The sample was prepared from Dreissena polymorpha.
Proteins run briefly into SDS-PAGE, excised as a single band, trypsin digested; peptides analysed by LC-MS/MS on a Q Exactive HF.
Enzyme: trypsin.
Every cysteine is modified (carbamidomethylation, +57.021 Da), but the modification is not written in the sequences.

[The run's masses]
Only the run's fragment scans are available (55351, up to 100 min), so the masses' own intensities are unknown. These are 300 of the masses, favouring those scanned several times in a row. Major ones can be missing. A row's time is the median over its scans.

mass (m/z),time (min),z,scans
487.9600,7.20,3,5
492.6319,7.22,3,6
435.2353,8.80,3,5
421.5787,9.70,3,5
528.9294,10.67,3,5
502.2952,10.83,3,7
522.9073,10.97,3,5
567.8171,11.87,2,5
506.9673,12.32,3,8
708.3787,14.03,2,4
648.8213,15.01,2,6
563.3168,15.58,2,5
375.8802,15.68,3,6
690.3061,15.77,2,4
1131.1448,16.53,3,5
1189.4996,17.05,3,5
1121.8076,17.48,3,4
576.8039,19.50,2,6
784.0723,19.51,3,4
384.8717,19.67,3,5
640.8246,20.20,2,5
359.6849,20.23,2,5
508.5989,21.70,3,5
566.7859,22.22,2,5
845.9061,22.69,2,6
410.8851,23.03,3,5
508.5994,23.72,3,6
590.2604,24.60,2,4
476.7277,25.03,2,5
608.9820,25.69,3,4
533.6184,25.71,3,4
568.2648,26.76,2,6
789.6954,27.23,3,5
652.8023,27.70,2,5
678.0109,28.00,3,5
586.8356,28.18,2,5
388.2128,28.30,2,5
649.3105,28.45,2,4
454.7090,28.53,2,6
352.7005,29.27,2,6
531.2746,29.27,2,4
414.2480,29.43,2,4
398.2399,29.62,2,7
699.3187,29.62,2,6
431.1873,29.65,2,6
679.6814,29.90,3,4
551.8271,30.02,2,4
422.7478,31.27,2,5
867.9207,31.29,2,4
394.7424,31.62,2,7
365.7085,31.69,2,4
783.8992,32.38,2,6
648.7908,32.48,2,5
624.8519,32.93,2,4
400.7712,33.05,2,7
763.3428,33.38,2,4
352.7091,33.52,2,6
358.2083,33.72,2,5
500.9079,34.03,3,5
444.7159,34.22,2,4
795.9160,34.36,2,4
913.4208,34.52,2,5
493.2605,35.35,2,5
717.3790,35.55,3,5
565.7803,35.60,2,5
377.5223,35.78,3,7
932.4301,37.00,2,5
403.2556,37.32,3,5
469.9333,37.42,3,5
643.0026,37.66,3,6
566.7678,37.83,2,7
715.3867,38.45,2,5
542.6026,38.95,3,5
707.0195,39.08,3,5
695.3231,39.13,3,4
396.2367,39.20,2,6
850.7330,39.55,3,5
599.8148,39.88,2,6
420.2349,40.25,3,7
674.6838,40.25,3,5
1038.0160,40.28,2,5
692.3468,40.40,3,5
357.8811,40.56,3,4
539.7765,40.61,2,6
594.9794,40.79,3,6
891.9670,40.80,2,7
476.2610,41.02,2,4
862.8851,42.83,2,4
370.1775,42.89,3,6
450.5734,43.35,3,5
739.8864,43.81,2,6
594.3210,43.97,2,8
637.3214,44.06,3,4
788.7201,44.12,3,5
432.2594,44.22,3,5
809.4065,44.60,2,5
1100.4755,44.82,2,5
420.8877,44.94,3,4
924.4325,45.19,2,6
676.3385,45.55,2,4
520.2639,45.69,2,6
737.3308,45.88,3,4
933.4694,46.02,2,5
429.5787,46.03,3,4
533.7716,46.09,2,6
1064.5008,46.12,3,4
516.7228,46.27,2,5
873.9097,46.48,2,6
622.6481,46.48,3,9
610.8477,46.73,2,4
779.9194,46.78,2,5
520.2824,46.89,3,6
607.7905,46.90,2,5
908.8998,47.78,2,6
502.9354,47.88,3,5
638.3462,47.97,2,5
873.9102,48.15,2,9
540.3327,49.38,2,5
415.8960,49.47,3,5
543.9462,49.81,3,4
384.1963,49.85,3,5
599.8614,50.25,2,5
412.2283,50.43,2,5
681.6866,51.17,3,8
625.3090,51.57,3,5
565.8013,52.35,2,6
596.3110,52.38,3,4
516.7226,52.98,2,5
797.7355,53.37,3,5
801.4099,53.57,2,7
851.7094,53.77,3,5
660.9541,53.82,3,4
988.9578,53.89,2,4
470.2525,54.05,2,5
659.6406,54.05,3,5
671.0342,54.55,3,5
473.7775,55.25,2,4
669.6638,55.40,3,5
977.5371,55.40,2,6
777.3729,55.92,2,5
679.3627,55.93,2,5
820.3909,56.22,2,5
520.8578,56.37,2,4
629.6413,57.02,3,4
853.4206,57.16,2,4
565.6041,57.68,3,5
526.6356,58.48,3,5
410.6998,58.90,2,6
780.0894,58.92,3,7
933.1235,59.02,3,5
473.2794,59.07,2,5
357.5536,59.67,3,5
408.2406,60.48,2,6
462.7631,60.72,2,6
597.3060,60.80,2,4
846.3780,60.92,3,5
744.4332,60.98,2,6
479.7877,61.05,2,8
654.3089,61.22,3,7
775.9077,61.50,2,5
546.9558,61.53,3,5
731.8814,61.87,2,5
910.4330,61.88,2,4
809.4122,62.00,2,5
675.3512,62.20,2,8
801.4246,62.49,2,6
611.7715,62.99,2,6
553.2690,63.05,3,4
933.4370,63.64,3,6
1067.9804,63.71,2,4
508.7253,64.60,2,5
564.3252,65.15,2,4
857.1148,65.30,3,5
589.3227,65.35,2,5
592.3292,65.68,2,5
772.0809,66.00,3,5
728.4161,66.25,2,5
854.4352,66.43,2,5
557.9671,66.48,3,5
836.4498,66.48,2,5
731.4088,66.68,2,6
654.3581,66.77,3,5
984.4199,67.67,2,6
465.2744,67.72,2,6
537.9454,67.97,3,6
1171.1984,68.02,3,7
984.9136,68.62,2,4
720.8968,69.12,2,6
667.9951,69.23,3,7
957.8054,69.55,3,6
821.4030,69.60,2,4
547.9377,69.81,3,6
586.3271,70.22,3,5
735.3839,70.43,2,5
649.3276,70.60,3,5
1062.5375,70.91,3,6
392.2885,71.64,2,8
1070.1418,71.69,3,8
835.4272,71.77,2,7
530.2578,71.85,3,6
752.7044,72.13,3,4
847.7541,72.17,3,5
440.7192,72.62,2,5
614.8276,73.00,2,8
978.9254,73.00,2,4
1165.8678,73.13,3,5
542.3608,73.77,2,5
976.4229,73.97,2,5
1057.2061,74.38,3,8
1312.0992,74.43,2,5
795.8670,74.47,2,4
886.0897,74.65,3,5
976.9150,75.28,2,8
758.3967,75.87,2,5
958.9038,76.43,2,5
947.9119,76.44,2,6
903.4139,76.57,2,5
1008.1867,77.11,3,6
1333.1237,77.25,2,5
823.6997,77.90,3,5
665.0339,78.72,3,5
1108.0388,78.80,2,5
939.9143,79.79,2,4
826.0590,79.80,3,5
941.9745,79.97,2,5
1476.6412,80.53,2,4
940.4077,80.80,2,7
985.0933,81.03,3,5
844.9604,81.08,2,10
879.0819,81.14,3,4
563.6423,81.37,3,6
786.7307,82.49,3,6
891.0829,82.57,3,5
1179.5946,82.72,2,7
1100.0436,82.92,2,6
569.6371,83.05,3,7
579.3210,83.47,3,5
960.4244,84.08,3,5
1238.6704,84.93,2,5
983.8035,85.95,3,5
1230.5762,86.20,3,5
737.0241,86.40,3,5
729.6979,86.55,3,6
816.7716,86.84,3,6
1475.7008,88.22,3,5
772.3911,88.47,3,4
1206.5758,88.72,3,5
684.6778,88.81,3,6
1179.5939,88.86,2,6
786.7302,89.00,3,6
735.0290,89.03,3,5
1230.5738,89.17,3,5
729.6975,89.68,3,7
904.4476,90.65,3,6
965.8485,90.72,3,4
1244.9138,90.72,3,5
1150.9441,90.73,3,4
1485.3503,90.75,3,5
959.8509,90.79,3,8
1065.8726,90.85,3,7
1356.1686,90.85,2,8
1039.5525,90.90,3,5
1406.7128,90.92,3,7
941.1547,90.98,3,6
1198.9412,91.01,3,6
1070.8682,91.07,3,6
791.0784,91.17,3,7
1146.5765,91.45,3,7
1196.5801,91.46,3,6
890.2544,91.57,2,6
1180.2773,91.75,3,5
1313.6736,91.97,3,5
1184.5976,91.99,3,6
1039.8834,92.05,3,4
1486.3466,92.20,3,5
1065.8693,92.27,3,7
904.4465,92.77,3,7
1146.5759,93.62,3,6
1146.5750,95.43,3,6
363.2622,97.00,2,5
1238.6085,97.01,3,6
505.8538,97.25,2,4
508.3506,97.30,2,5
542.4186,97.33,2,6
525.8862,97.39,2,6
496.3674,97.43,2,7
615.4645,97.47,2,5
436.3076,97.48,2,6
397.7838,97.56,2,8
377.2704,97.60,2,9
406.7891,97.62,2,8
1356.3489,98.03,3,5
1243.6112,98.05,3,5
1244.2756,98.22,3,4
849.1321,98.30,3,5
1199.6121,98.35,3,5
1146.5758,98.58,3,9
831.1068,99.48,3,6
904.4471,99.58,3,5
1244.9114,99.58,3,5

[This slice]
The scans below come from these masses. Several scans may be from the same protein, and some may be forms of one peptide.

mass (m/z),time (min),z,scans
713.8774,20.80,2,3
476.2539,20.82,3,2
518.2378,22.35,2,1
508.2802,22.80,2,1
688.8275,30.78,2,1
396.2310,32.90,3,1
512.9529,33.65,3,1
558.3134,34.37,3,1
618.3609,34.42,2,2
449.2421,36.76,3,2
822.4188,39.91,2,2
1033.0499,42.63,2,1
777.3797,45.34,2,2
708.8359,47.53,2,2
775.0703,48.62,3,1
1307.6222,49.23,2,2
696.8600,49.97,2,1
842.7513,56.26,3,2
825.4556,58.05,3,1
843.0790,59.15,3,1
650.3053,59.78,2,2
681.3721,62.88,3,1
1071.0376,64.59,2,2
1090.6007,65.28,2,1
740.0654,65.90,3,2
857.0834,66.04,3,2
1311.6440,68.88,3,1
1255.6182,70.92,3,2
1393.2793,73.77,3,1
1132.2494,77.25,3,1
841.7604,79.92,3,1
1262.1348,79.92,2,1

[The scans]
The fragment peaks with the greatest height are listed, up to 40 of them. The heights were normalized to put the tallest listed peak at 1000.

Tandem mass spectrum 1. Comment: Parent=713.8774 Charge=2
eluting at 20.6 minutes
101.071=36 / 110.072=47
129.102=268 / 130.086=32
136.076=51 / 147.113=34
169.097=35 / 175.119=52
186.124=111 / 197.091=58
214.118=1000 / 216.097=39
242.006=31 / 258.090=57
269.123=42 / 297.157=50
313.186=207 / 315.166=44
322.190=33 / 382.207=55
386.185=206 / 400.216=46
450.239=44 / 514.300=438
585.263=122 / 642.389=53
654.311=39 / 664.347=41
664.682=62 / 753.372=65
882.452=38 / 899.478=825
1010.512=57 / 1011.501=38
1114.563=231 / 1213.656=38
Peptide: VNVSQPCKPGNVK (prob. 0.99)
Protein: Uncharacterized protein (DPMN_118122, A0A9D4JN80)
What each peak is: immonium Q 101.07, y1-H2O 129.10, y1-NH3 130.09, y1 147.11, a2 186.12, b2-NH3 197.09, b2 214.12, int SQ 216.10, int PC 258.09, int PGN 269.12, int VSQ-H2O 297.16, b3 313.19, int VSQ 315.17, b4-H2O 382.21, int PCK 386.19, b4 400.22, y8++ 450.24, y5 514.30, y6 642.39, y12++ 664.35, y8-NH3 882.45, y8 899.48, b9 1010.51, y10 1114.56, y11 1213.66

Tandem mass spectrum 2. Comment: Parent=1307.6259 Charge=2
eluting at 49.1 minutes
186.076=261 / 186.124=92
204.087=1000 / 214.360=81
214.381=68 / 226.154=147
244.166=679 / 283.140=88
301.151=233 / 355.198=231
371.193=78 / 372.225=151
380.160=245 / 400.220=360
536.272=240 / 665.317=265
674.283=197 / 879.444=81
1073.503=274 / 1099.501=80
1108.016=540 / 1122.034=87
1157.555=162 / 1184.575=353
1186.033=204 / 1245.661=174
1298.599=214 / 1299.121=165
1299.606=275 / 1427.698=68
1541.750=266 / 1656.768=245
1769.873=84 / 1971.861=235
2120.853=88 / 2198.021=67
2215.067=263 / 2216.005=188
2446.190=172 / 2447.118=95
Peptide: GKDVPCSTIDNKDGTFTIEYEPK (prob. 0.99)
Protein: Uncharacterized protein (DPMN_118122, A0A9D4JN80)
What each peak is: b2 186.12, y2-H2O 226.15, y2 244.17, b3-H2O 283.14, b3 301.15, y3-H2O 355.20, a4 372.23, b4 400.22, y4 536.27, y5 665.32, int PCSTID 674.28, y7 879.44, b10 1073.50, y19-NH3++ 1099.50, y19++ 1108.02, y20++ 1157.56, y10 1184.58, b21++ 1186.03, parent-H2O++ 1298.60, parent-NH3++ 1299.12, y11 1299.61, y12 1427.70, y13 1541.75, y14 1656.77, y15 1769.87, y19-NH3 2198.02

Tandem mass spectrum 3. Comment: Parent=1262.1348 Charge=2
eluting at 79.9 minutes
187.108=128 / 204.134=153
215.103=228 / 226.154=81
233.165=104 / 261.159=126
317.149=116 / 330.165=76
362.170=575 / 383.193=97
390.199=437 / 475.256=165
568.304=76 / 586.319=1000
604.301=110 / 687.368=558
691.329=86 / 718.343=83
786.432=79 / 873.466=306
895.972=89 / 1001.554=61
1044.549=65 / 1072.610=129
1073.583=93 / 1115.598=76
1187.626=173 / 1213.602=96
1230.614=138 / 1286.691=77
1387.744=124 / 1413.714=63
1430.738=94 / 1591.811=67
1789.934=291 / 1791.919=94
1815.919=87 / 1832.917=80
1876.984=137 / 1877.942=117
Peptide: unassigned

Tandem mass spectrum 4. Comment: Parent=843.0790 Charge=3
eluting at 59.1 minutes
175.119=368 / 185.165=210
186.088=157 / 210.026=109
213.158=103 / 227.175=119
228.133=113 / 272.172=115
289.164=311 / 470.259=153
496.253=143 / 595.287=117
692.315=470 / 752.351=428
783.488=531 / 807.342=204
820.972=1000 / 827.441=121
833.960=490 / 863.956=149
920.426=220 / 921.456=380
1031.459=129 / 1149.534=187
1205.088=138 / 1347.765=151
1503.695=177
Peptide: GAGQGGLALAIDGPAETQIN[+0.9840]CKDNR (prob. 0.85)
Protein: Uncharacterized protein (DPMN_118122, A0A9D4JN80)
What each peak is: y1 175.12, b3 186.09, int GGL 228.13, y2 289.16, b8-NH3 595.29, y5 692.32, y13++ 752.35, y6 807.34, y7 920.43, y8-NH3 1031.46, y9 1149.53, y13 1503.70

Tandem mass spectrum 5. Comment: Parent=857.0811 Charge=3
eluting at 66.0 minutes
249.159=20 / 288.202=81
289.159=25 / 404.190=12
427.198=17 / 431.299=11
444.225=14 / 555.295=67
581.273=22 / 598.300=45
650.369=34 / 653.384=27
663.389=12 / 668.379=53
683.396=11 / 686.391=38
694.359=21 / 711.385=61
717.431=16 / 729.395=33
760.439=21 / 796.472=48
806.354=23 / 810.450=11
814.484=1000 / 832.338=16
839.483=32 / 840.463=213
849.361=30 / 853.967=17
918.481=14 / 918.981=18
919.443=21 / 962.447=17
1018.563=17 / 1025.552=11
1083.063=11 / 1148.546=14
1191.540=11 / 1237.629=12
Peptide: unassigned

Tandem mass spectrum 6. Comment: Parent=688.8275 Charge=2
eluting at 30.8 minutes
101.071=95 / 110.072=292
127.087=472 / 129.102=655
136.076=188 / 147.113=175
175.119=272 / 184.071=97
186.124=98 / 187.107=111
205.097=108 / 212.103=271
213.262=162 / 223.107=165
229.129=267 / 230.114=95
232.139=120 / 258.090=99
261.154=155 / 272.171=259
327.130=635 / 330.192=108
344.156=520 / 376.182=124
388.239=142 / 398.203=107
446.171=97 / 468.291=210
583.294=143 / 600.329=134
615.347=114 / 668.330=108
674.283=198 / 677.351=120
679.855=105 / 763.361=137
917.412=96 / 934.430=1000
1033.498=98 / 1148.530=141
Peptide: GK[+43.0058]DVPCSTIDNK (prob. 0.90)
Protein: Uncharacterized protein (DPMN_118122, A0A9D4JN80)
What each peak is: y1-H2O 129.10, y1 147.11, b2-NH3 212.10, b2 229.13, int PC 258.09, y2 261.15, b3-NH3 327.13, b3 344.16, y3 376.18, int PCST 446.17, int PCSTID 674.28, y6 677.35, y8 934.43, y9 1033.50, y10 1148.53

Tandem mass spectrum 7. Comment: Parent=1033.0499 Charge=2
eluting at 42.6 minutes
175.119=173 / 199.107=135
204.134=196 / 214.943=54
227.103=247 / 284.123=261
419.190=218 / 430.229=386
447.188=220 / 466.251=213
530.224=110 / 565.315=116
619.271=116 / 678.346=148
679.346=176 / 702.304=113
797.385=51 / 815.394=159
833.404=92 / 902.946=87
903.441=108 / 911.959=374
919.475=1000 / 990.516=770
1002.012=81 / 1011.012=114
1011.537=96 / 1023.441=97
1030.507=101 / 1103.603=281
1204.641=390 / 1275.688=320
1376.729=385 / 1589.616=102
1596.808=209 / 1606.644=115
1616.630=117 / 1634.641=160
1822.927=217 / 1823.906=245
Peptide: KIPEGYTATLAPQEVGPHR as its M+1 isotope (prob. 0.99)
Protein: Uncharacterized protein (DPMN_118122, A0A9D4JN80)
What each peak is: y1 175.12, int PE-CO 199.11, int PE 227.10, int PEG 284.12, int PEGY 447.19, y4 466.25, y5 565.32, int PEGYTA 619.27, y17-H2O++ 902.95, y17-NH3++ 903.44, y17++ 911.96, y8 919.48, y9 990.52, y10 1103.60, y11 1204.64, y12 1275.69, y13 1376.73, y15 1596.81, y17 1822.93

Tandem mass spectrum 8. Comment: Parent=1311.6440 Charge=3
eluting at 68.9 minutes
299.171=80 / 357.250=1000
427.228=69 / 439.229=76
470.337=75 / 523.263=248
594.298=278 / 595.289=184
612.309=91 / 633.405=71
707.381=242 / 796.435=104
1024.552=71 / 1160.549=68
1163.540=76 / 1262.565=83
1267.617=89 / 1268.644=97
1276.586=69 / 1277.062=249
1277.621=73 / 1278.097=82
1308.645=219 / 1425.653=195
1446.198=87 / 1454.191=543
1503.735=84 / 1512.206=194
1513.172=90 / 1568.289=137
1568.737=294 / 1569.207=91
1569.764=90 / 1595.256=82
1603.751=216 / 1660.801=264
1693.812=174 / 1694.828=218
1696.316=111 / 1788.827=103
Peptide: GAGQGGLALAIDGPAETQINCKDNRDGTCEVEYIPIK as its M+2 isotope (prob. 0.40) / GAGQGGLALAIDGPAETQIN[+0.9840]CKDNRDGTCEVEYIPIK as its M+1 isotope (prob. 0.20) / GAGQGGLALAIDGPAETQINCKDN[+0.9840]RDGTCEVEYIPIK as its M+1 isotope (prob. 0.20) / GAGQGGLALAIDGPAETQ[+0.9840]INCKDNRDGTCEVEYIPIK as its M+1 isotope (prob. 0.05)
Either deamidation, or the instrument picked a heavier isotope.
Protein: Uncharacterized protein (DPMN_118122, A0A9D4JN80)
What each peak is, taking the likeliest candidate: int GGLA 299.17, y3 357.25, y4 470.34, b7-H2O 523.26, b8-H2O 594.30, b8-NH3 595.29, b8 612.31, y5 633.41, b9-H2O 707.38, b10 796.44, b12 1024.55, y11 1308.65, y24++ 1425.65, y25++ 1454.19, y28-NH3++ 1595.26, y28++ 1603.75, y14 1693.81, y14 iso1 1694.83

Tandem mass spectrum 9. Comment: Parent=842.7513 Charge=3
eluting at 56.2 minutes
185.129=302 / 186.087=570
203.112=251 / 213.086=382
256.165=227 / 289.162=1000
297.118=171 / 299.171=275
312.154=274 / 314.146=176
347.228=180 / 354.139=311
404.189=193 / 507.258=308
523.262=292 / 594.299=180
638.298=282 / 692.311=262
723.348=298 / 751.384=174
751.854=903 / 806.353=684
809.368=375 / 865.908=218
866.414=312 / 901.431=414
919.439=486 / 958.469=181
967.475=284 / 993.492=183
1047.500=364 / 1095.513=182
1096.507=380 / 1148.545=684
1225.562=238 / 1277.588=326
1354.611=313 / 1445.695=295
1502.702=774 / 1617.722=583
Relative to scan 4, the neutral mass is about 0.98 Da lighter. The peaks in common include that scan's b3, y2 and y5. Moved by the same mass, divided by the ion's charge: that scan's y6 to 806.35, y7 to 919.44, y9 to 1148.55, y13 to 1502.70, y13++ to 751.85.
Peptide: GAGQGGLALAIDGPAETQINCKDNR (prob. 0.99)
Protein: Uncharacterized protein (DPMN_118122, A0A9D4JN80)
What each peak is: int LA 185.13, b3 186.09, int ALA 256.17, y2 289.16, b4-NH3 297.12, int GGLA 299.17, b4 314.15, b5-NH3 354.14, y3 404.19, b7-H2O 523.26, b8-H2O 594.30, y5 692.31, y12++ 723.35, y13++ 751.85, y6 806.35, y14++ 809.37, y15++ 865.91, y15++ iso1 866.41, y16++ 901.43, y7 919.44, y18++ 993.49, y8 1047.50, y9 1148.55, y10 1277.59, y12 1445.70, y13 1502.70, y14 1617.72
Further peaks fit a co-eluting peptide: ETVEEESQIMCLSK (2+, m/z 841.88): y3 347.23, y4 507.26, y5 638.30, y6 751.38, y9 1095.51

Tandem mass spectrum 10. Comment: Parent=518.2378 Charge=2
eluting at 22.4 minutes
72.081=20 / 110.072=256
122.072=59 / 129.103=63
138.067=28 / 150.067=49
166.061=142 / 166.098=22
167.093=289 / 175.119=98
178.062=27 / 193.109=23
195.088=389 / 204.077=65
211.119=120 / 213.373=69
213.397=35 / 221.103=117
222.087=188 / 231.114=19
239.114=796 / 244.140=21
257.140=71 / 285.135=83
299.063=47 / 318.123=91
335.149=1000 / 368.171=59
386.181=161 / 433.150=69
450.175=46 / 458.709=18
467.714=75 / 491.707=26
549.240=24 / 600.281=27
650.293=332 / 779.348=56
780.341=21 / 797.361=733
Peptide: THFTVDCR (prob. 0.99)
Protein: Uncharacterized protein (DPMN_118122, A0A9D4JN80)
What each peak is: immonium V 72.08, immonium H 110.07, y1 175.12, a2 211.12, b2-H2O 221.10, b2 239.11, int HF-CO 257.14, int HF 285.14, y2-NH3 318.12, y2 335.15, b3-H2O 368.17, b3 386.18, y3-NH3 433.15, y3 450.18, y7-H2O++ 458.71, y7++ 467.71, y4 549.24, y5 650.29, y6-H2O 779.35, y6-NH3 780.34, y6 797.36

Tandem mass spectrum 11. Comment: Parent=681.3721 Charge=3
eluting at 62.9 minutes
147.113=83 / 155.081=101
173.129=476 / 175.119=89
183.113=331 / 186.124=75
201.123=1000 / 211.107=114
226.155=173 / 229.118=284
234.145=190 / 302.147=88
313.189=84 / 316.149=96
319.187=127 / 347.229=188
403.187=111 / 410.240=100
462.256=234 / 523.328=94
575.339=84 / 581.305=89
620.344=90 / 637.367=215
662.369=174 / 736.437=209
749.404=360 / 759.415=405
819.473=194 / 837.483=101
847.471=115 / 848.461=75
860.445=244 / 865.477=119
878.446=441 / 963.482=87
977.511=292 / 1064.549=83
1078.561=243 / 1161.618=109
Peptide: EVPKSPINVTVESSIDLSK (prob. 0.99)
Protein: Uncharacterized protein (DPMN_118122, A0A9D4JN80)
What each peak is: y1 147.11, a2 201.12, b2-H2O 211.11, int PK 226.16, b2 229.12, y2 234.15, int PKS 313.19, int VES 316.15, y3 347.23, int PKSP 410.24, y4 462.26, y5 575.34, b6-H2O 620.34, int PKSPIN 637.37, y6 662.37, y7 749.40, a8 837.48, b8-H2O 847.47, b8 865.48, y8 878.45, y9 977.51, y10 1078.56

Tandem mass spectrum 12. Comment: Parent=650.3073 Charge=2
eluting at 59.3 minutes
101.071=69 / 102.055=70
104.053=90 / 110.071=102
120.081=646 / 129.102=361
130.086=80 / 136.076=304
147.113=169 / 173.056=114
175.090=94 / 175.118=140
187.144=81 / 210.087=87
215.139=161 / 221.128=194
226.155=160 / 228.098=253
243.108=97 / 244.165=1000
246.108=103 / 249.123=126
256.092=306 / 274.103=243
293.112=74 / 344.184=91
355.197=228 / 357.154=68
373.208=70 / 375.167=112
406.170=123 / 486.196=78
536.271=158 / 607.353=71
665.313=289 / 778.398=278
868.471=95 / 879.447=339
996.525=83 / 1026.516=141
Compared with scan 2, this peptide measures about 1314.64 Da lighter. Recurring here: scan 2's y2, y4, y5 and y7.
Peptide: DGTFTIEYEPK (prob. 0.99)
Protein: Uncharacterized protein (DPMN_118122, A0A9D4JN80)
What each peak is: immonium E 102.06, immonium F 120.08, y1-H2O 129.10, y1-NH3 130.09, immonium Y 136.08, y1 147.11, b2 173.06, int TI-CO 187.14, int TI 215.14, int TF-CO 221.13, y2-H2O 226.16, y2 244.17, a3 246.11, int TF 249.12, b3-H2O 256.09, b3 274.10, int EY 293.11, int TIE 344.18, y3-H2O 355.20, y3 373.21, y4 536.27, y5 665.31, y6 778.40, y7 879.45, y8 1026.52

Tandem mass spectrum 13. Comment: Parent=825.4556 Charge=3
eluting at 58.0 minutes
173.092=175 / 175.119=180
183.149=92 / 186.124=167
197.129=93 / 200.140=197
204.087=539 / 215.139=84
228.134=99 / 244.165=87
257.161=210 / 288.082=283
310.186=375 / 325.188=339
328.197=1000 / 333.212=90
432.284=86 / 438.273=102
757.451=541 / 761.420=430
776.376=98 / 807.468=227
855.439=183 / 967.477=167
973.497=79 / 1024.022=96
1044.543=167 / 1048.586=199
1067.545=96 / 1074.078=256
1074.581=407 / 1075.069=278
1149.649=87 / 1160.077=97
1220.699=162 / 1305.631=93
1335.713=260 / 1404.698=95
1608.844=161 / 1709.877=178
Peptide: AGKAPLNITCIDATYKPVEVSVK (prob. 0.90)
Protein: Uncharacterized protein (DPMN_118122, A0A9D4JN80)
What each peak is: int AT 173.09, int GK 186.12, int PV 197.13, int KA 200.14, int IT 215.14, int LN 228.13, b3 257.16, b4-H2O 310.19, int PLN 325.19, b4 328.20, y3 333.21, y4 432.28, int PLNI 438.27, y7 757.45, y15++ 855.44, y9 1048.59, y19++ 1074.08, y19++ iso1 1074.58, y10 1149.65, y11 1220.70, y12 1335.71, y14 1608.84, y15 1709.88

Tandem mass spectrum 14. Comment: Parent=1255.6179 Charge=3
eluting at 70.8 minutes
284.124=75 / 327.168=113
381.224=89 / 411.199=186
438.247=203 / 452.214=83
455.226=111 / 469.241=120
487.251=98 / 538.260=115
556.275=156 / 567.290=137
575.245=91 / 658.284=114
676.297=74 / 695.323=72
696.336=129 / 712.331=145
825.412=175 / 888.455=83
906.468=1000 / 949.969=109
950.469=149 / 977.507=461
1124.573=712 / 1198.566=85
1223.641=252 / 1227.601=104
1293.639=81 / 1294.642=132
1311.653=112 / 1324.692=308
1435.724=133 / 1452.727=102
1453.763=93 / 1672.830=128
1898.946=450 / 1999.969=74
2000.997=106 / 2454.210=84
Peptide: VTATNPQGQTAELPTQQTPEGYQTVFAPLEEGPHK (prob. 0.90)
Protein: Uncharacterized protein (DPMN_118122, A0A9D4JN80)
What each peak is: int PEG 284.12, int PTQ 327.17, y3 381.22, int PQGQ 411.20, y4 438.25, int PTQQ 455.23, b5-H2O 469.24, b5 487.25, int PTQQT 556.28, y5 567.29, int PEGYQ 575.25, int PEGYQT 676.30, y6 696.34, y8-H2O 888.46, y8 906.47, y17++ 949.97, y17++ iso1 950.47, y9 977.51, y10 1124.57, b12 1198.57, y11 1223.64, y22++ 1227.60, b13-H2O 1293.64, b13-NH3 1294.64, b13 1311.65, y12 1324.69, y13-NH3 1435.72, y15 1672.83, y17 1898.95, y18 1999.97, y22 2454.21

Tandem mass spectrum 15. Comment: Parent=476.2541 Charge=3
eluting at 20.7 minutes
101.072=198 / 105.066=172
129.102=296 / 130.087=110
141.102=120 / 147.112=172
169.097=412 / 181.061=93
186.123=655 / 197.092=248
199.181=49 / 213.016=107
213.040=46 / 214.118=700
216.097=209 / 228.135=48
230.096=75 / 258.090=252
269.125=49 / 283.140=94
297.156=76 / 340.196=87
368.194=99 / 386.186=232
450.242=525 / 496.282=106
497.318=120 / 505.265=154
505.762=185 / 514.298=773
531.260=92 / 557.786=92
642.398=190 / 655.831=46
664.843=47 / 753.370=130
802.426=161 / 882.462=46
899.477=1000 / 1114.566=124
Same neutral mass as scan 1, in a different charge state and at about the same time. Shared peaks include scan 1's b2, y1, y5, y6, y8, y8++ and y10.
Peptide: VNVSQPCKPGNVK (prob. 0.99)
Protein: Uncharacterized protein (DPMN_118122, A0A9D4JN80)
What each peak is: immonium Q 101.07, y1-H2O 129.10, y1-NH3 130.09, y1 147.11, a2 186.12, b2-NH3 197.09, b2 214.12, int SQ 216.10, int PC-CO 230.10, int PC 258.09, int PGN 269.13, int PGNV 368.19, int PCK 386.19, y8++ 450.24, b9++ 505.76, y5 514.30, y10++ 557.79, y6 642.40, y12-NH3++ 655.83, y7 802.43, y8 899.48, y10 1114.57

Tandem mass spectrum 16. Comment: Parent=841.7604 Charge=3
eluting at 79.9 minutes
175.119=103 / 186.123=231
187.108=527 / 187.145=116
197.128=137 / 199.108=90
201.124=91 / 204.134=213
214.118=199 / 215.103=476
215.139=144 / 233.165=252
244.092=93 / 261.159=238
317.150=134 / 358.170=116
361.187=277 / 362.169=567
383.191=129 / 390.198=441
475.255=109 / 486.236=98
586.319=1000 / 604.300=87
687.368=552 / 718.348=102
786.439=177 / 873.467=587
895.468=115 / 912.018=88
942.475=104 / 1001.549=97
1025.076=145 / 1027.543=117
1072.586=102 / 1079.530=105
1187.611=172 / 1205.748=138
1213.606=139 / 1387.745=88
Peptide: unidentified

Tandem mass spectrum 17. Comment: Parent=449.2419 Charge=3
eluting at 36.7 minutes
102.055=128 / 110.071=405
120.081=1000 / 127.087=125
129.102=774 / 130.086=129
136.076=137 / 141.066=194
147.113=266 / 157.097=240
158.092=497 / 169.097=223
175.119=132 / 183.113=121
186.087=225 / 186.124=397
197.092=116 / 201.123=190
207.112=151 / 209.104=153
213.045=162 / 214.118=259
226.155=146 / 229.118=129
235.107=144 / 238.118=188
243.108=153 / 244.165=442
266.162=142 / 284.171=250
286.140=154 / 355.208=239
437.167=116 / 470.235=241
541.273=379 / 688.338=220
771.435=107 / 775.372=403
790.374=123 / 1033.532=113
Peptide: VNVDFNGKEVPK (prob. 0.90)
Protein: Uncharacterized protein (DPMN_118122, A0A9D4JN80)
What each peak is: immonium E 102.06, immonium F 120.08, y1-H2O 129.10, y1-NH3 130.09, y1 147.11, a2 186.12, b2-NH3 197.09, b2 214.12, y2-H2O 226.16, y2 244.17, y7 771.44, y9 1033.53
Further peaks fit a co-eluting peptide: NAGVEVSFADAHK (3+, m/z 448.89): b2 186.09, b3 243.11, y2 284.17, y3 355.21, y4 470.24, y5 541.27, y6 688.34, y7 775.37

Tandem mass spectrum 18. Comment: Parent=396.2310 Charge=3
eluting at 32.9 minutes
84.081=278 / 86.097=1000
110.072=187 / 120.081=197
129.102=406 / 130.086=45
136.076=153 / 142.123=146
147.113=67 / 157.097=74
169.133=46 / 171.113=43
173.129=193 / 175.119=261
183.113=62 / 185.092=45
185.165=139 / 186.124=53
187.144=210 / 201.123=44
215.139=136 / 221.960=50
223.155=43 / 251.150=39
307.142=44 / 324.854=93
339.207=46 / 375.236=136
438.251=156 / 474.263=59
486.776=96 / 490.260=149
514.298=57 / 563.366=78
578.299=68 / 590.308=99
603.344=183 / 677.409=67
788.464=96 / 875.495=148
Peptide: ITPSGKIDLSR (prob. 0.99)
Protein: Uncharacterized protein (DPMN_118122, A0A9D4JN80)
What each peak is: immonium K-NH3 84.08, immonium L/I 86.10, int PS-CO 157.10, int LS-CO 173.13, y1 175.12, int LS-H2O 183.11, int PS 185.09, int GK 186.12, a2 187.14, int LS 201.12, b2 215.14, y9+++ 324.85, y3 375.24, y8++ 438.25, y9++ 486.78, y4 490.26, y5 603.34, y7 788.46, y8 875.50

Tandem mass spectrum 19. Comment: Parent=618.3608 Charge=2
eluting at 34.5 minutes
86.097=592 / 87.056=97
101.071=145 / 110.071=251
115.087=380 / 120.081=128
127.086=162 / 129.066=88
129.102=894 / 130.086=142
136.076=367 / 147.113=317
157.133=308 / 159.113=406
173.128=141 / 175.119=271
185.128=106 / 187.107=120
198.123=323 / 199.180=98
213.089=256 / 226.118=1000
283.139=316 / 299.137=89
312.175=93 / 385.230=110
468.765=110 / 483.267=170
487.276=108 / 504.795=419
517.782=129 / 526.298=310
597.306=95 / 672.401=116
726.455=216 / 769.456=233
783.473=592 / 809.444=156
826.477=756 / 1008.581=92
Peptide: AIPQGPPASK[+43.0058]VK (prob. 0.35)
Protein: Uncharacterized protein (DPMN_118122, A0A9D4JN80), if the peptide is right
What each peak is: immonium L/I 86.10, immonium Q 101.07, y1-H2O 129.10, y1-NH3 130.09, y1 147.11, a2 157.13, b2 185.13, int PQG 283.14, y7++ 385.23, y9-H2O++ 468.77, y10-NH3++ 517.78, y10++ 526.30, y6 672.40, y7 769.46, y8-NH3 809.44, y8 826.48

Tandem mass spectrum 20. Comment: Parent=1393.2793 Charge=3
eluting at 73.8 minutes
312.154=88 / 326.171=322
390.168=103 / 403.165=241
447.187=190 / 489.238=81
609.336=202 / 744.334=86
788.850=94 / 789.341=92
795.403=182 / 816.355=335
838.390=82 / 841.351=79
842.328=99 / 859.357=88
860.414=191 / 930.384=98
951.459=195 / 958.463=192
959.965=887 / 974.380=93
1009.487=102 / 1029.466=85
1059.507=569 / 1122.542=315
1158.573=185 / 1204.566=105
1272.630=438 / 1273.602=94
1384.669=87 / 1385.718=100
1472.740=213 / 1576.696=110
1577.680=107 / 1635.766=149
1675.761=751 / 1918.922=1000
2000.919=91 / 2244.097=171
Peptide: IECVDNQDGTCDVTYYPEVPGEYSINVTYADEHVPK as its M+1 isotope (prob. 0.85)
Protein: Uncharacterized protein (DPMN_118122, A0A9D4JN80)
What each peak is: int PEV 326.17, int YPE 390.17, b3 403.17, int PGEY 447.19, int YPEV 489.24, y5 609.34, y7 795.40, b7-H2O 841.35, b7-NH3 842.33, b7 859.36, y17-NH3++ 951.46, y8 958.46, y17++ 959.97, b8 974.38, y18++ 1009.49, y9 1059.51, y20++ 1122.54, y10 1158.57, y11 1272.63, y12 1385.72, y13 1472.74, y17 1918.92, y20 2244.10

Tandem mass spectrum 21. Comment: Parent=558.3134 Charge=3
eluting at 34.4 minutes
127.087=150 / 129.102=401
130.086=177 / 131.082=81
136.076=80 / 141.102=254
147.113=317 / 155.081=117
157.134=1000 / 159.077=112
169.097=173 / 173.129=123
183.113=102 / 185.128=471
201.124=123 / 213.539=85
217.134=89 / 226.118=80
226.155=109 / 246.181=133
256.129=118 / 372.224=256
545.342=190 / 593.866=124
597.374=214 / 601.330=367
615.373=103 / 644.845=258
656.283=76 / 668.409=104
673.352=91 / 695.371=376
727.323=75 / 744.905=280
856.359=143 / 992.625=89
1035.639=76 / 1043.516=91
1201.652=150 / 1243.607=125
Peptide: AIVTSPSGQRTESLVK (prob. 0.90)
Protein: Uncharacterized protein (DPMN_118122, A0A9D4JN80)
What each peak is: y1-H2O 129.10, y1-NH3 130.09, y1 147.11, a2 157.13, int VT-CO 173.13, int VT-H2O 183.11, b2 185.13, int VT 201.12, y2 246.18, y11++ 601.33, y12++ 644.85, y13++ 695.37, y14++ 744.91, y11 1201.65

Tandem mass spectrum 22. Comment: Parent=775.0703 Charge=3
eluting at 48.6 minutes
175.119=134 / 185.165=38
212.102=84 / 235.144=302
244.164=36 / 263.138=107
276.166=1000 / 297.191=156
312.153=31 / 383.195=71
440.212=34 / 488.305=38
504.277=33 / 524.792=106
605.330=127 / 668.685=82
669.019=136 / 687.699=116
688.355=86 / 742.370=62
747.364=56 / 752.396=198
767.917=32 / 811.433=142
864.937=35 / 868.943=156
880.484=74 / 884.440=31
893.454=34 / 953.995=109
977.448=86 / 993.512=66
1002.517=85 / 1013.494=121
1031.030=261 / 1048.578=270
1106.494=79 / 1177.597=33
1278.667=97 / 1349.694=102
Peptide: VYGPGLDSGKATEPAKFTIDTR (prob. 0.99)
Protein: Uncharacterized protein (DPMN_118122, A0A9D4JN80)
What each peak is: y1 175.12, int GPG 212.10, a2 235.14, b2 263.14, y2 276.17, int PAK 297.19, int PGLD 383.20, y4 504.28, y9++ 524.79, y5 605.33, y19+++ 668.69, y19+++ iso1 669.02, y6 752.40, y14++ 767.92, y15++ 811.43, y16++ 868.94, y7 880.48, y18++ 954.00, y19-H2O++ 993.51, y19++ 1002.52, y20++ 1031.03, y9 1048.58, y11 1278.67, y12 1349.69

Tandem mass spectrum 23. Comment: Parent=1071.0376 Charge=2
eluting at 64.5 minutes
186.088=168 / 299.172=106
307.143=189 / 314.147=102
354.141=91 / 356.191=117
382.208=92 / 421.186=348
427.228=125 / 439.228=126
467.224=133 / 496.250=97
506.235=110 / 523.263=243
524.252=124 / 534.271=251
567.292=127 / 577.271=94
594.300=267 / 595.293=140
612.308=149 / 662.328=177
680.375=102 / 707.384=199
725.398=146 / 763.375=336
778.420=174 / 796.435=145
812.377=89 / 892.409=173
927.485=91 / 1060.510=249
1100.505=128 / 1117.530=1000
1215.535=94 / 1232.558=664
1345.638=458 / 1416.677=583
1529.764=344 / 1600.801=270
Relative to scan 9, this peptide measures about 385.17 Da lighter. The peaks in common include that scan's b3 and b4. Moved by the same mass: that scan's y5 to 307.14 (y2 here), y6 to 421.19 (y3 here), y7 to 534.27 (y4 here), y8 to 662.33 (y5 here), y9 to 763.38 (y6 here).
Peptide: GAGQGGLALAIDGPAETQINCK (prob. 0.99)
Protein: Uncharacterized protein (DPMN_118122, A0A9D4JN80)
What each peak is: b3 186.09, int GGLA 299.17, y2 307.14, b4 314.15, b5-NH3 354.14, int QIN 356.19, y3 421.19, b7-H2O 523.26, b7-NH3 524.25, y4 534.27, b8-H2O 594.30, b8 612.31, y5 662.33, b9-H2O 707.38, b9 725.40, y6 763.38, b10-H2O 778.42, b10 796.44, y7 892.41, y9 1060.51, y10-NH3 1100.51, y10 1117.53, y11-NH3 1215.54, y11 1232.56, y12 1345.64, y13 1416.68, y14 1529.76, y15 1600.80

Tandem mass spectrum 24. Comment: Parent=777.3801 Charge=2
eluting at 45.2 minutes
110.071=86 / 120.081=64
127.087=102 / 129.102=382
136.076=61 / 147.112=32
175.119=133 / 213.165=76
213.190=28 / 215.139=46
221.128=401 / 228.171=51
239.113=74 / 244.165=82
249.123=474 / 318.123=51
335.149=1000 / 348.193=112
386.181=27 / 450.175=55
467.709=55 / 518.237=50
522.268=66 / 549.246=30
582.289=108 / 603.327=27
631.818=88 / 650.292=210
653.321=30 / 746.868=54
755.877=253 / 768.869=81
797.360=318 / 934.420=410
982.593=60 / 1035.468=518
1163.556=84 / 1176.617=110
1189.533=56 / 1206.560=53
Compared with scan 10, the neutral mass is about 518.28 Da heavier. The peaks in common include scan 10's y1, y2, y3, y4, y5, y6 and y7++.
Peptide: TFVK[+43.0058]THFTVDCR (prob. 0.90)
Protein: Uncharacterized protein (DPMN_118122, A0A9D4JN80)
What each peak is: immonium H 110.07, immonium F 120.08, y1 175.12, a2 221.13, int TH 239.11, b2 249.12, y2-NH3 318.12, y2 335.15, b3 348.19, int THF 386.18, y3 450.18, y7++ 467.71, y8++ 518.24, y4 549.25, y5 650.29, y10++ 653.32, parent-NH3++ 768.87, y6 797.36, y7 934.42, y8 1035.47, y9-NH3 1189.53, y9 1206.56

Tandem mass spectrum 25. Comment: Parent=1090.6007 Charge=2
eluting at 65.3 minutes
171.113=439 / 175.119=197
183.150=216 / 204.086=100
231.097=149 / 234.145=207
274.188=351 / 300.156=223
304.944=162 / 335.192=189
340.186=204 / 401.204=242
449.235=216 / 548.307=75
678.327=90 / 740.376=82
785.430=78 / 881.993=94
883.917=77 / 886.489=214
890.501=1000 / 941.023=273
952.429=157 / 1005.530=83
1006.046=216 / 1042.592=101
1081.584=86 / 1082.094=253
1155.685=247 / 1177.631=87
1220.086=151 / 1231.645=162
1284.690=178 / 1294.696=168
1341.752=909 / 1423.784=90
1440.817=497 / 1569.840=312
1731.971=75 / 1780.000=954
Peptide: GLETPIEVGEIRPVQINTSK (prob. 0.99)
Protein: Uncharacterized protein (DPMN_118122, A0A9D4JN80)
What each peak is: b2 171.11, int ET 231.10, y2 234.15, b3 300.16, y3 335.19, int PIE 340.19, b4 401.20, y4 449.24, b7 740.38, y14++ 785.43, y16-NH3++ 881.99, y8 886.49, y16++ 890.50, y17++ 941.02, y18++ 1005.53, y9 1042.59, parent-H2O++ 1081.58, parent-NH3++ 1082.09, y10 1155.69, b12 1294.70, y12 1341.75, y13-NH3 1423.78, y13 1440.82, y14 1569.84, b16 1731.97, y16 1780.00

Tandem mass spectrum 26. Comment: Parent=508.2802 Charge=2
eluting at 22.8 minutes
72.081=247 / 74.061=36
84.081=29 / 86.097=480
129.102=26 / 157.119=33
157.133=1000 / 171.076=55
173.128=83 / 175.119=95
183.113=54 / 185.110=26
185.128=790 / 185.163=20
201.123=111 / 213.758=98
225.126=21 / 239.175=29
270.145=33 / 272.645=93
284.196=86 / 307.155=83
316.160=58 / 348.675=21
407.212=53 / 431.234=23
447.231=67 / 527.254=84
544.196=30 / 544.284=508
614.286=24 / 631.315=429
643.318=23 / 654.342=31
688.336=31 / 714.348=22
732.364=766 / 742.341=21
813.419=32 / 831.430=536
Compared with scan 21, this peptide measures about 657.37 Da lighter. The peaks in common include that scan's b2. Shifted by that mass, divided by the ion's charge: scan 21's y11 to 544.28 (y5 here), y11++ to 272.65 (y5++ here), y12++ to 316.16 (y6++ here).
Peptide: AIVTSPSGQR (prob. 0.99)
Protein: Uncharacterized protein (DPMN_118122, A0A9D4JN80)
What each peak is: immonium V 72.08, immonium T 74.06, immonium L/I 86.10, a2 157.13, int VT-CO 173.13, y1 175.12, int VT-H2O 183.11, b2 185.13, int VT 201.12, y5++ 272.65, b3 284.20, y6-H2O++ 307.16, y6++ 316.16, y8-H2O++ 407.21, y4 447.23, y5-NH3 527.25, y5 544.28, y6-NH3 614.29, y6 631.32, y7-H2O 714.35, y7 732.36, y8-H2O 813.42, y8 831.43

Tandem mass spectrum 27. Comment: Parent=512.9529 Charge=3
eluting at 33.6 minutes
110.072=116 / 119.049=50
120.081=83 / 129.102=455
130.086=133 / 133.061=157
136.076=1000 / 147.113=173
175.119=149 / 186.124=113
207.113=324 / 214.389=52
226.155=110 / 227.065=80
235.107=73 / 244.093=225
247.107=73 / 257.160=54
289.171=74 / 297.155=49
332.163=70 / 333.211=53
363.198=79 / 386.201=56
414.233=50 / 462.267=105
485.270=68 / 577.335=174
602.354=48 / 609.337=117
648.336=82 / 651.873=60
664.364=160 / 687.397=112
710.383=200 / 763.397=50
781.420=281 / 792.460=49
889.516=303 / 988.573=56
Peptide: YAGKEVPKSPFSVK (prob. 0.99)
Protein: Uncharacterized protein (DPMN_118122, A0A9D4JN80)
What each peak is: immonium F 120.08, y1-H2O 129.10, y1-NH3 130.09, immonium Y 136.08, y1 147.11, int GK 186.12, a2 207.11, int PK 226.16, b2 235.11, int AGK 257.16, y5++ 289.17, int SPF 332.16, y3 333.21, int AGKE 386.20, int GKEV 414.23, y4-H2O 462.27, y5 577.34, b6 648.34, y12++ 651.87, y6 664.36, y13++ 687.40, y7 792.46, y8 889.52, y9 988.57

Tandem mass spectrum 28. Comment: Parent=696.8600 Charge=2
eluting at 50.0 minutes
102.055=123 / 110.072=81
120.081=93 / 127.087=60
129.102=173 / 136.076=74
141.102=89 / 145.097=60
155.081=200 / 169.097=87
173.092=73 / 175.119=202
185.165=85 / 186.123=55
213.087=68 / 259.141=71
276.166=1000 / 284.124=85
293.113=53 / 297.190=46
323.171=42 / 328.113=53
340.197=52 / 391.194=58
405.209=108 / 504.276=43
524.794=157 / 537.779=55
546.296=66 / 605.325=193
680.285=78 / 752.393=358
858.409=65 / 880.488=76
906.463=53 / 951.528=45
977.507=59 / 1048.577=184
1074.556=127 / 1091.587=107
Peptide: no confident match

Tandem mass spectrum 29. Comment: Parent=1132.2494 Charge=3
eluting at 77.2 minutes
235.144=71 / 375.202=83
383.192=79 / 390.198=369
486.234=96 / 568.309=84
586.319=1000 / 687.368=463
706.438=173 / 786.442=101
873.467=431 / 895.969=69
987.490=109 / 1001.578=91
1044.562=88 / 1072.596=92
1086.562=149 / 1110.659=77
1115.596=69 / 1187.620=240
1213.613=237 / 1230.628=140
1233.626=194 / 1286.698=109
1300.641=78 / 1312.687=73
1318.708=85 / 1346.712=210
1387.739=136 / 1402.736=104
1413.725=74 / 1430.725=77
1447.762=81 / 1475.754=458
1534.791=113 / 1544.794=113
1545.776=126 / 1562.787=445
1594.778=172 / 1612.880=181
Peptide: no reliable match

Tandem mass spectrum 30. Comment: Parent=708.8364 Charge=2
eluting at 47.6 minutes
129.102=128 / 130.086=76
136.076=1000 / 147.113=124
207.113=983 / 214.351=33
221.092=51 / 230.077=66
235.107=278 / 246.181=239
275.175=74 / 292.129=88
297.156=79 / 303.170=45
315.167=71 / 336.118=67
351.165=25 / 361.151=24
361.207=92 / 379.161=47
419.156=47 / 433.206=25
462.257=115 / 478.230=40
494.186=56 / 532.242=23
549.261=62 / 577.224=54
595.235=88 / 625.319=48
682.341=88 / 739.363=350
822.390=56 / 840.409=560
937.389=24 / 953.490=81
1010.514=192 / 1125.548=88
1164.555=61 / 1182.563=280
Peptide: AYGDGLTGGYTDVK (prob. 0.99)
Protein: Uncharacterized protein (DPMN_118122, A0A9D4JN80)
What each peak is: y1-H2O 129.10, y1-NH3 130.09, immonium Y 136.08, y1 147.11, a2 207.11, int YG 221.09, int GDG 230.08, b2 235.11, y2 246.18, b3 292.13, int YGD 336.12, y3 361.21, int TGGY 379.16, y4 462.26, y5 625.32, y6 682.34, y7 739.36, y8-H2O 822.39, y8 840.41, y9 953.49, y10 1010.51, y11 1125.55, y12-H2O 1164.56, y12 1182.56

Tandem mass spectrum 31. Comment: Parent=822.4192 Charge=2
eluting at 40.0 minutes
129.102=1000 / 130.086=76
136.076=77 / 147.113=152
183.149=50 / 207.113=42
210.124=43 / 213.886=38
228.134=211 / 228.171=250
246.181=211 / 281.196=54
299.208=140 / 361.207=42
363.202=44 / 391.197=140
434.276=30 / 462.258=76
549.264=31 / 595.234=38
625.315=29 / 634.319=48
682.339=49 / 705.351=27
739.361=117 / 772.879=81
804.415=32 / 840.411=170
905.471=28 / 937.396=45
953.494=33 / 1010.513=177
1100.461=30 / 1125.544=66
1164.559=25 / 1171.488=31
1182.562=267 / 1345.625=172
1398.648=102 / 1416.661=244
Against scan 30, the neutral mass is about 227.17 Da heavier. Recurring here: that scan's y4, y5, y6, y7, y8, y9, y10 and y11.
Peptide: VKAYGDGLTGGYTDVK (prob. 0.99)
Protein: Uncharacterized protein (DPMN_118122, A0A9D4JN80)
What each peak is: y1-H2O 129.10, y1-NH3 130.09, immonium Y 136.08, y1 147.11, b2 228.17, y2 246.18, b3-H2O 281.20, b3 299.21, y3 361.21, int KAY 363.20, y4 462.26, y5 625.32, b6 634.32, y6 682.34, y7 739.36, y15++ 772.88, b8 804.42, y8 840.41, b9 905.47, y9 953.49, y10 1010.51, y11 1125.54, b12-H2O 1164.56, b12 1182.56, y13 1345.63, b14 1398.65, y14 1416.66

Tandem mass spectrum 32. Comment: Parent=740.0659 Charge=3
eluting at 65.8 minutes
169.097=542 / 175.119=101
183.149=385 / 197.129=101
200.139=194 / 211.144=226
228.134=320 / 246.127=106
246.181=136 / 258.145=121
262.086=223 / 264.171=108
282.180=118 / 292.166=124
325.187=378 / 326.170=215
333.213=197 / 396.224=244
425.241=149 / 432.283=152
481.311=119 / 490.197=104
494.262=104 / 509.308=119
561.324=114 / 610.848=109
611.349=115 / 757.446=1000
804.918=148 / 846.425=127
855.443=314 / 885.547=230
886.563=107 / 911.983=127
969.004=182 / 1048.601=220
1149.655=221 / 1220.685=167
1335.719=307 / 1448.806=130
Compared with scan 13, this peptide measures about 256.17 Da lighter. The peaks in common include scan 13's y3, y4, y7, y9, y10, y11, y12 and y15++.
Peptide: APLNITCIDATYKPVEVSVK (prob. 0.99)
Protein: Uncharacterized protein (DPMN_118122, A0A9D4JN80)
What each peak is: b2 169.10, int PL-CO 183.15, int PV 197.13, int LN-CO 200.14, int PL 211.14, int LN 228.13, y2 246.18, int TC 262.09, b3-H2O 264.17, b3 282.18, int YK 292.17, int PLN 325.19, int PVE 326.17, y3 333.21, b4 396.22, int PVEV 425.24, y4 432.28, a5 481.31, int TCID 490.20, b5 509.31, y5 561.32, y11++ 610.85, y11++ iso1 611.35, y7 757.45, y14++ 804.92, y15++ 855.44, y8 885.55, y16++ 911.98, y17++ 969.00, y9 1048.60, y10 1149.66, y11 1220.69, y12 1335.72, y13 1448.81

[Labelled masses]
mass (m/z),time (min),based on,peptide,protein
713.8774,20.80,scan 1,VNVSQPCKPGNVK,Uncharacterized protein (A0A9D4JN80)
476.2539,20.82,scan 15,VNVSQPCKPGNVK,Uncharacterized protein (A0A9D4JN80)
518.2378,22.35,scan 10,THFTVDCR,Uncharacterized protein (A0A9D4JN80)
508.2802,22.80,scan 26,AIVTSPSGQR,Uncharacterized protein (A0A9D4JN80)
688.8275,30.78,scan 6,GK[+43.0058]DVPCSTIDNK,Uncharacterized protein (A0A9D4JN80)
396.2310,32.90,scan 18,ITPSGKIDLSR,Uncharacterized protein (A0A9D4JN80)
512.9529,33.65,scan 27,YAGKEVPKSPFSVK,Uncharacterized protein (A0A9D4JN80)
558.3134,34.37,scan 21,AIVTSPSGQRTESLVK,Uncharacterized protein (A0A9D4JN80)
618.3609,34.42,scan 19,AIPQGPPASK[+43.0058]VK (only a guess),"Uncharacterized protein (A0A9D4JN80), if the peptide is right"
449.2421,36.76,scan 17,VNVDFNGKEVPK,Uncharacterized protein (A0A9D4JN80)
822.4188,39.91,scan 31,VKAYGDGLTGGYTDVK,Uncharacterized protein (A0A9D4JN80)
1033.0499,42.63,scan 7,KIPEGYTATLAPQEVGPHR as its M+1 isotope,Uncharacterized protein (A0A9D4JN80)
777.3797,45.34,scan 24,TFVK[+43.0058]THFTVDCR,Uncharacterized protein (A0A9D4JN80)
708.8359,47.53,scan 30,AYGDGLTGGYTDVK,Uncharacterized protein (A0A9D4JN80)
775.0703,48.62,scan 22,VYGPGLDSGKATEPAKFTIDTR,Uncharacterized protein (A0A9D4JN80)
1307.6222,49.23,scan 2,GKDVPCSTIDNKDGTFTIEYEPK,Uncharacterized protein (A0A9D4JN80)
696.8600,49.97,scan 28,unknown,-
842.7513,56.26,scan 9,GAGQGGLALAIDGPAETQINCKDNR,Uncharacterized protein (A0A9D4JN80)
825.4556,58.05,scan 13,AGKAPLNITCIDATYKPVEVSVK,Uncharacterized protein (A0A9D4JN80)
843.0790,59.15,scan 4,GAGQGGLALAIDGPAETQIN[+0.9840]CKDNR,Uncharacterized protein (A0A9D4JN80)
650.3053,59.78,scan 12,DGTFTIEYEPK,Uncharacterized protein (A0A9D4JN80)
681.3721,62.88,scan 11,EVPKSPINVTVESSIDLSK,Uncharacterized protein (A0A9D4JN80)
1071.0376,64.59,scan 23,GAGQGGLALAIDGPAETQINCK,Uncharacterized protein (A0A9D4JN80)
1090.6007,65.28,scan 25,GLETPIEVGEIRPVQINTSK,Uncharacterized protein (A0A9D4JN80)
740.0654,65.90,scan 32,APLNITCIDATYKPVEVSVK,Uncharacterized protein (A0A9D4JN80)
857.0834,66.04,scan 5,unknown,-
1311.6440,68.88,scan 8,GAGQGGLALAIDGPAETQINCKDNRDGTCEVEYIPIK as its M+2 isotope (uncertain),Uncharacterized protein (A0A9D4JN80)
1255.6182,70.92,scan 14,VTATNPQGQTAELPTQQTPEGYQTVFAPLEEGPHK,Uncharacterized protein (A0A9D4JN80)
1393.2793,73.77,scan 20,IECVDNQDGTCDVTYYPEVPGEYSINVTYADEHVPK as its M+1 isotope,Uncharacterized protein (A0A9D4JN80)
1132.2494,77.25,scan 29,unknown,-
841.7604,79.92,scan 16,unknown,-
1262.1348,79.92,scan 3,unknown,-

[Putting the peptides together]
- Scans 1, 2, 4, 6, 7, 8, 9, 10, 11, 12, 13, 14, 15, 17, 18, 20, 21, 22, 23, 24, 25, 26, 27, 30, 31 and 32: 24 peptides of Uncharacterized protein (DPMN_118122, A0A9D4JN80). These scans cover residues 477-499, 536-548, 560-571, 587-609, 624-642, 2110-2129, 2139-2173, 2250-2280, 2368-2381, 2394-2415, 2435-2470, 2477-2487, 2524-2539, 2587-2602 and 2611-2647 of its 3838 residues. Scan 19 may belong here too.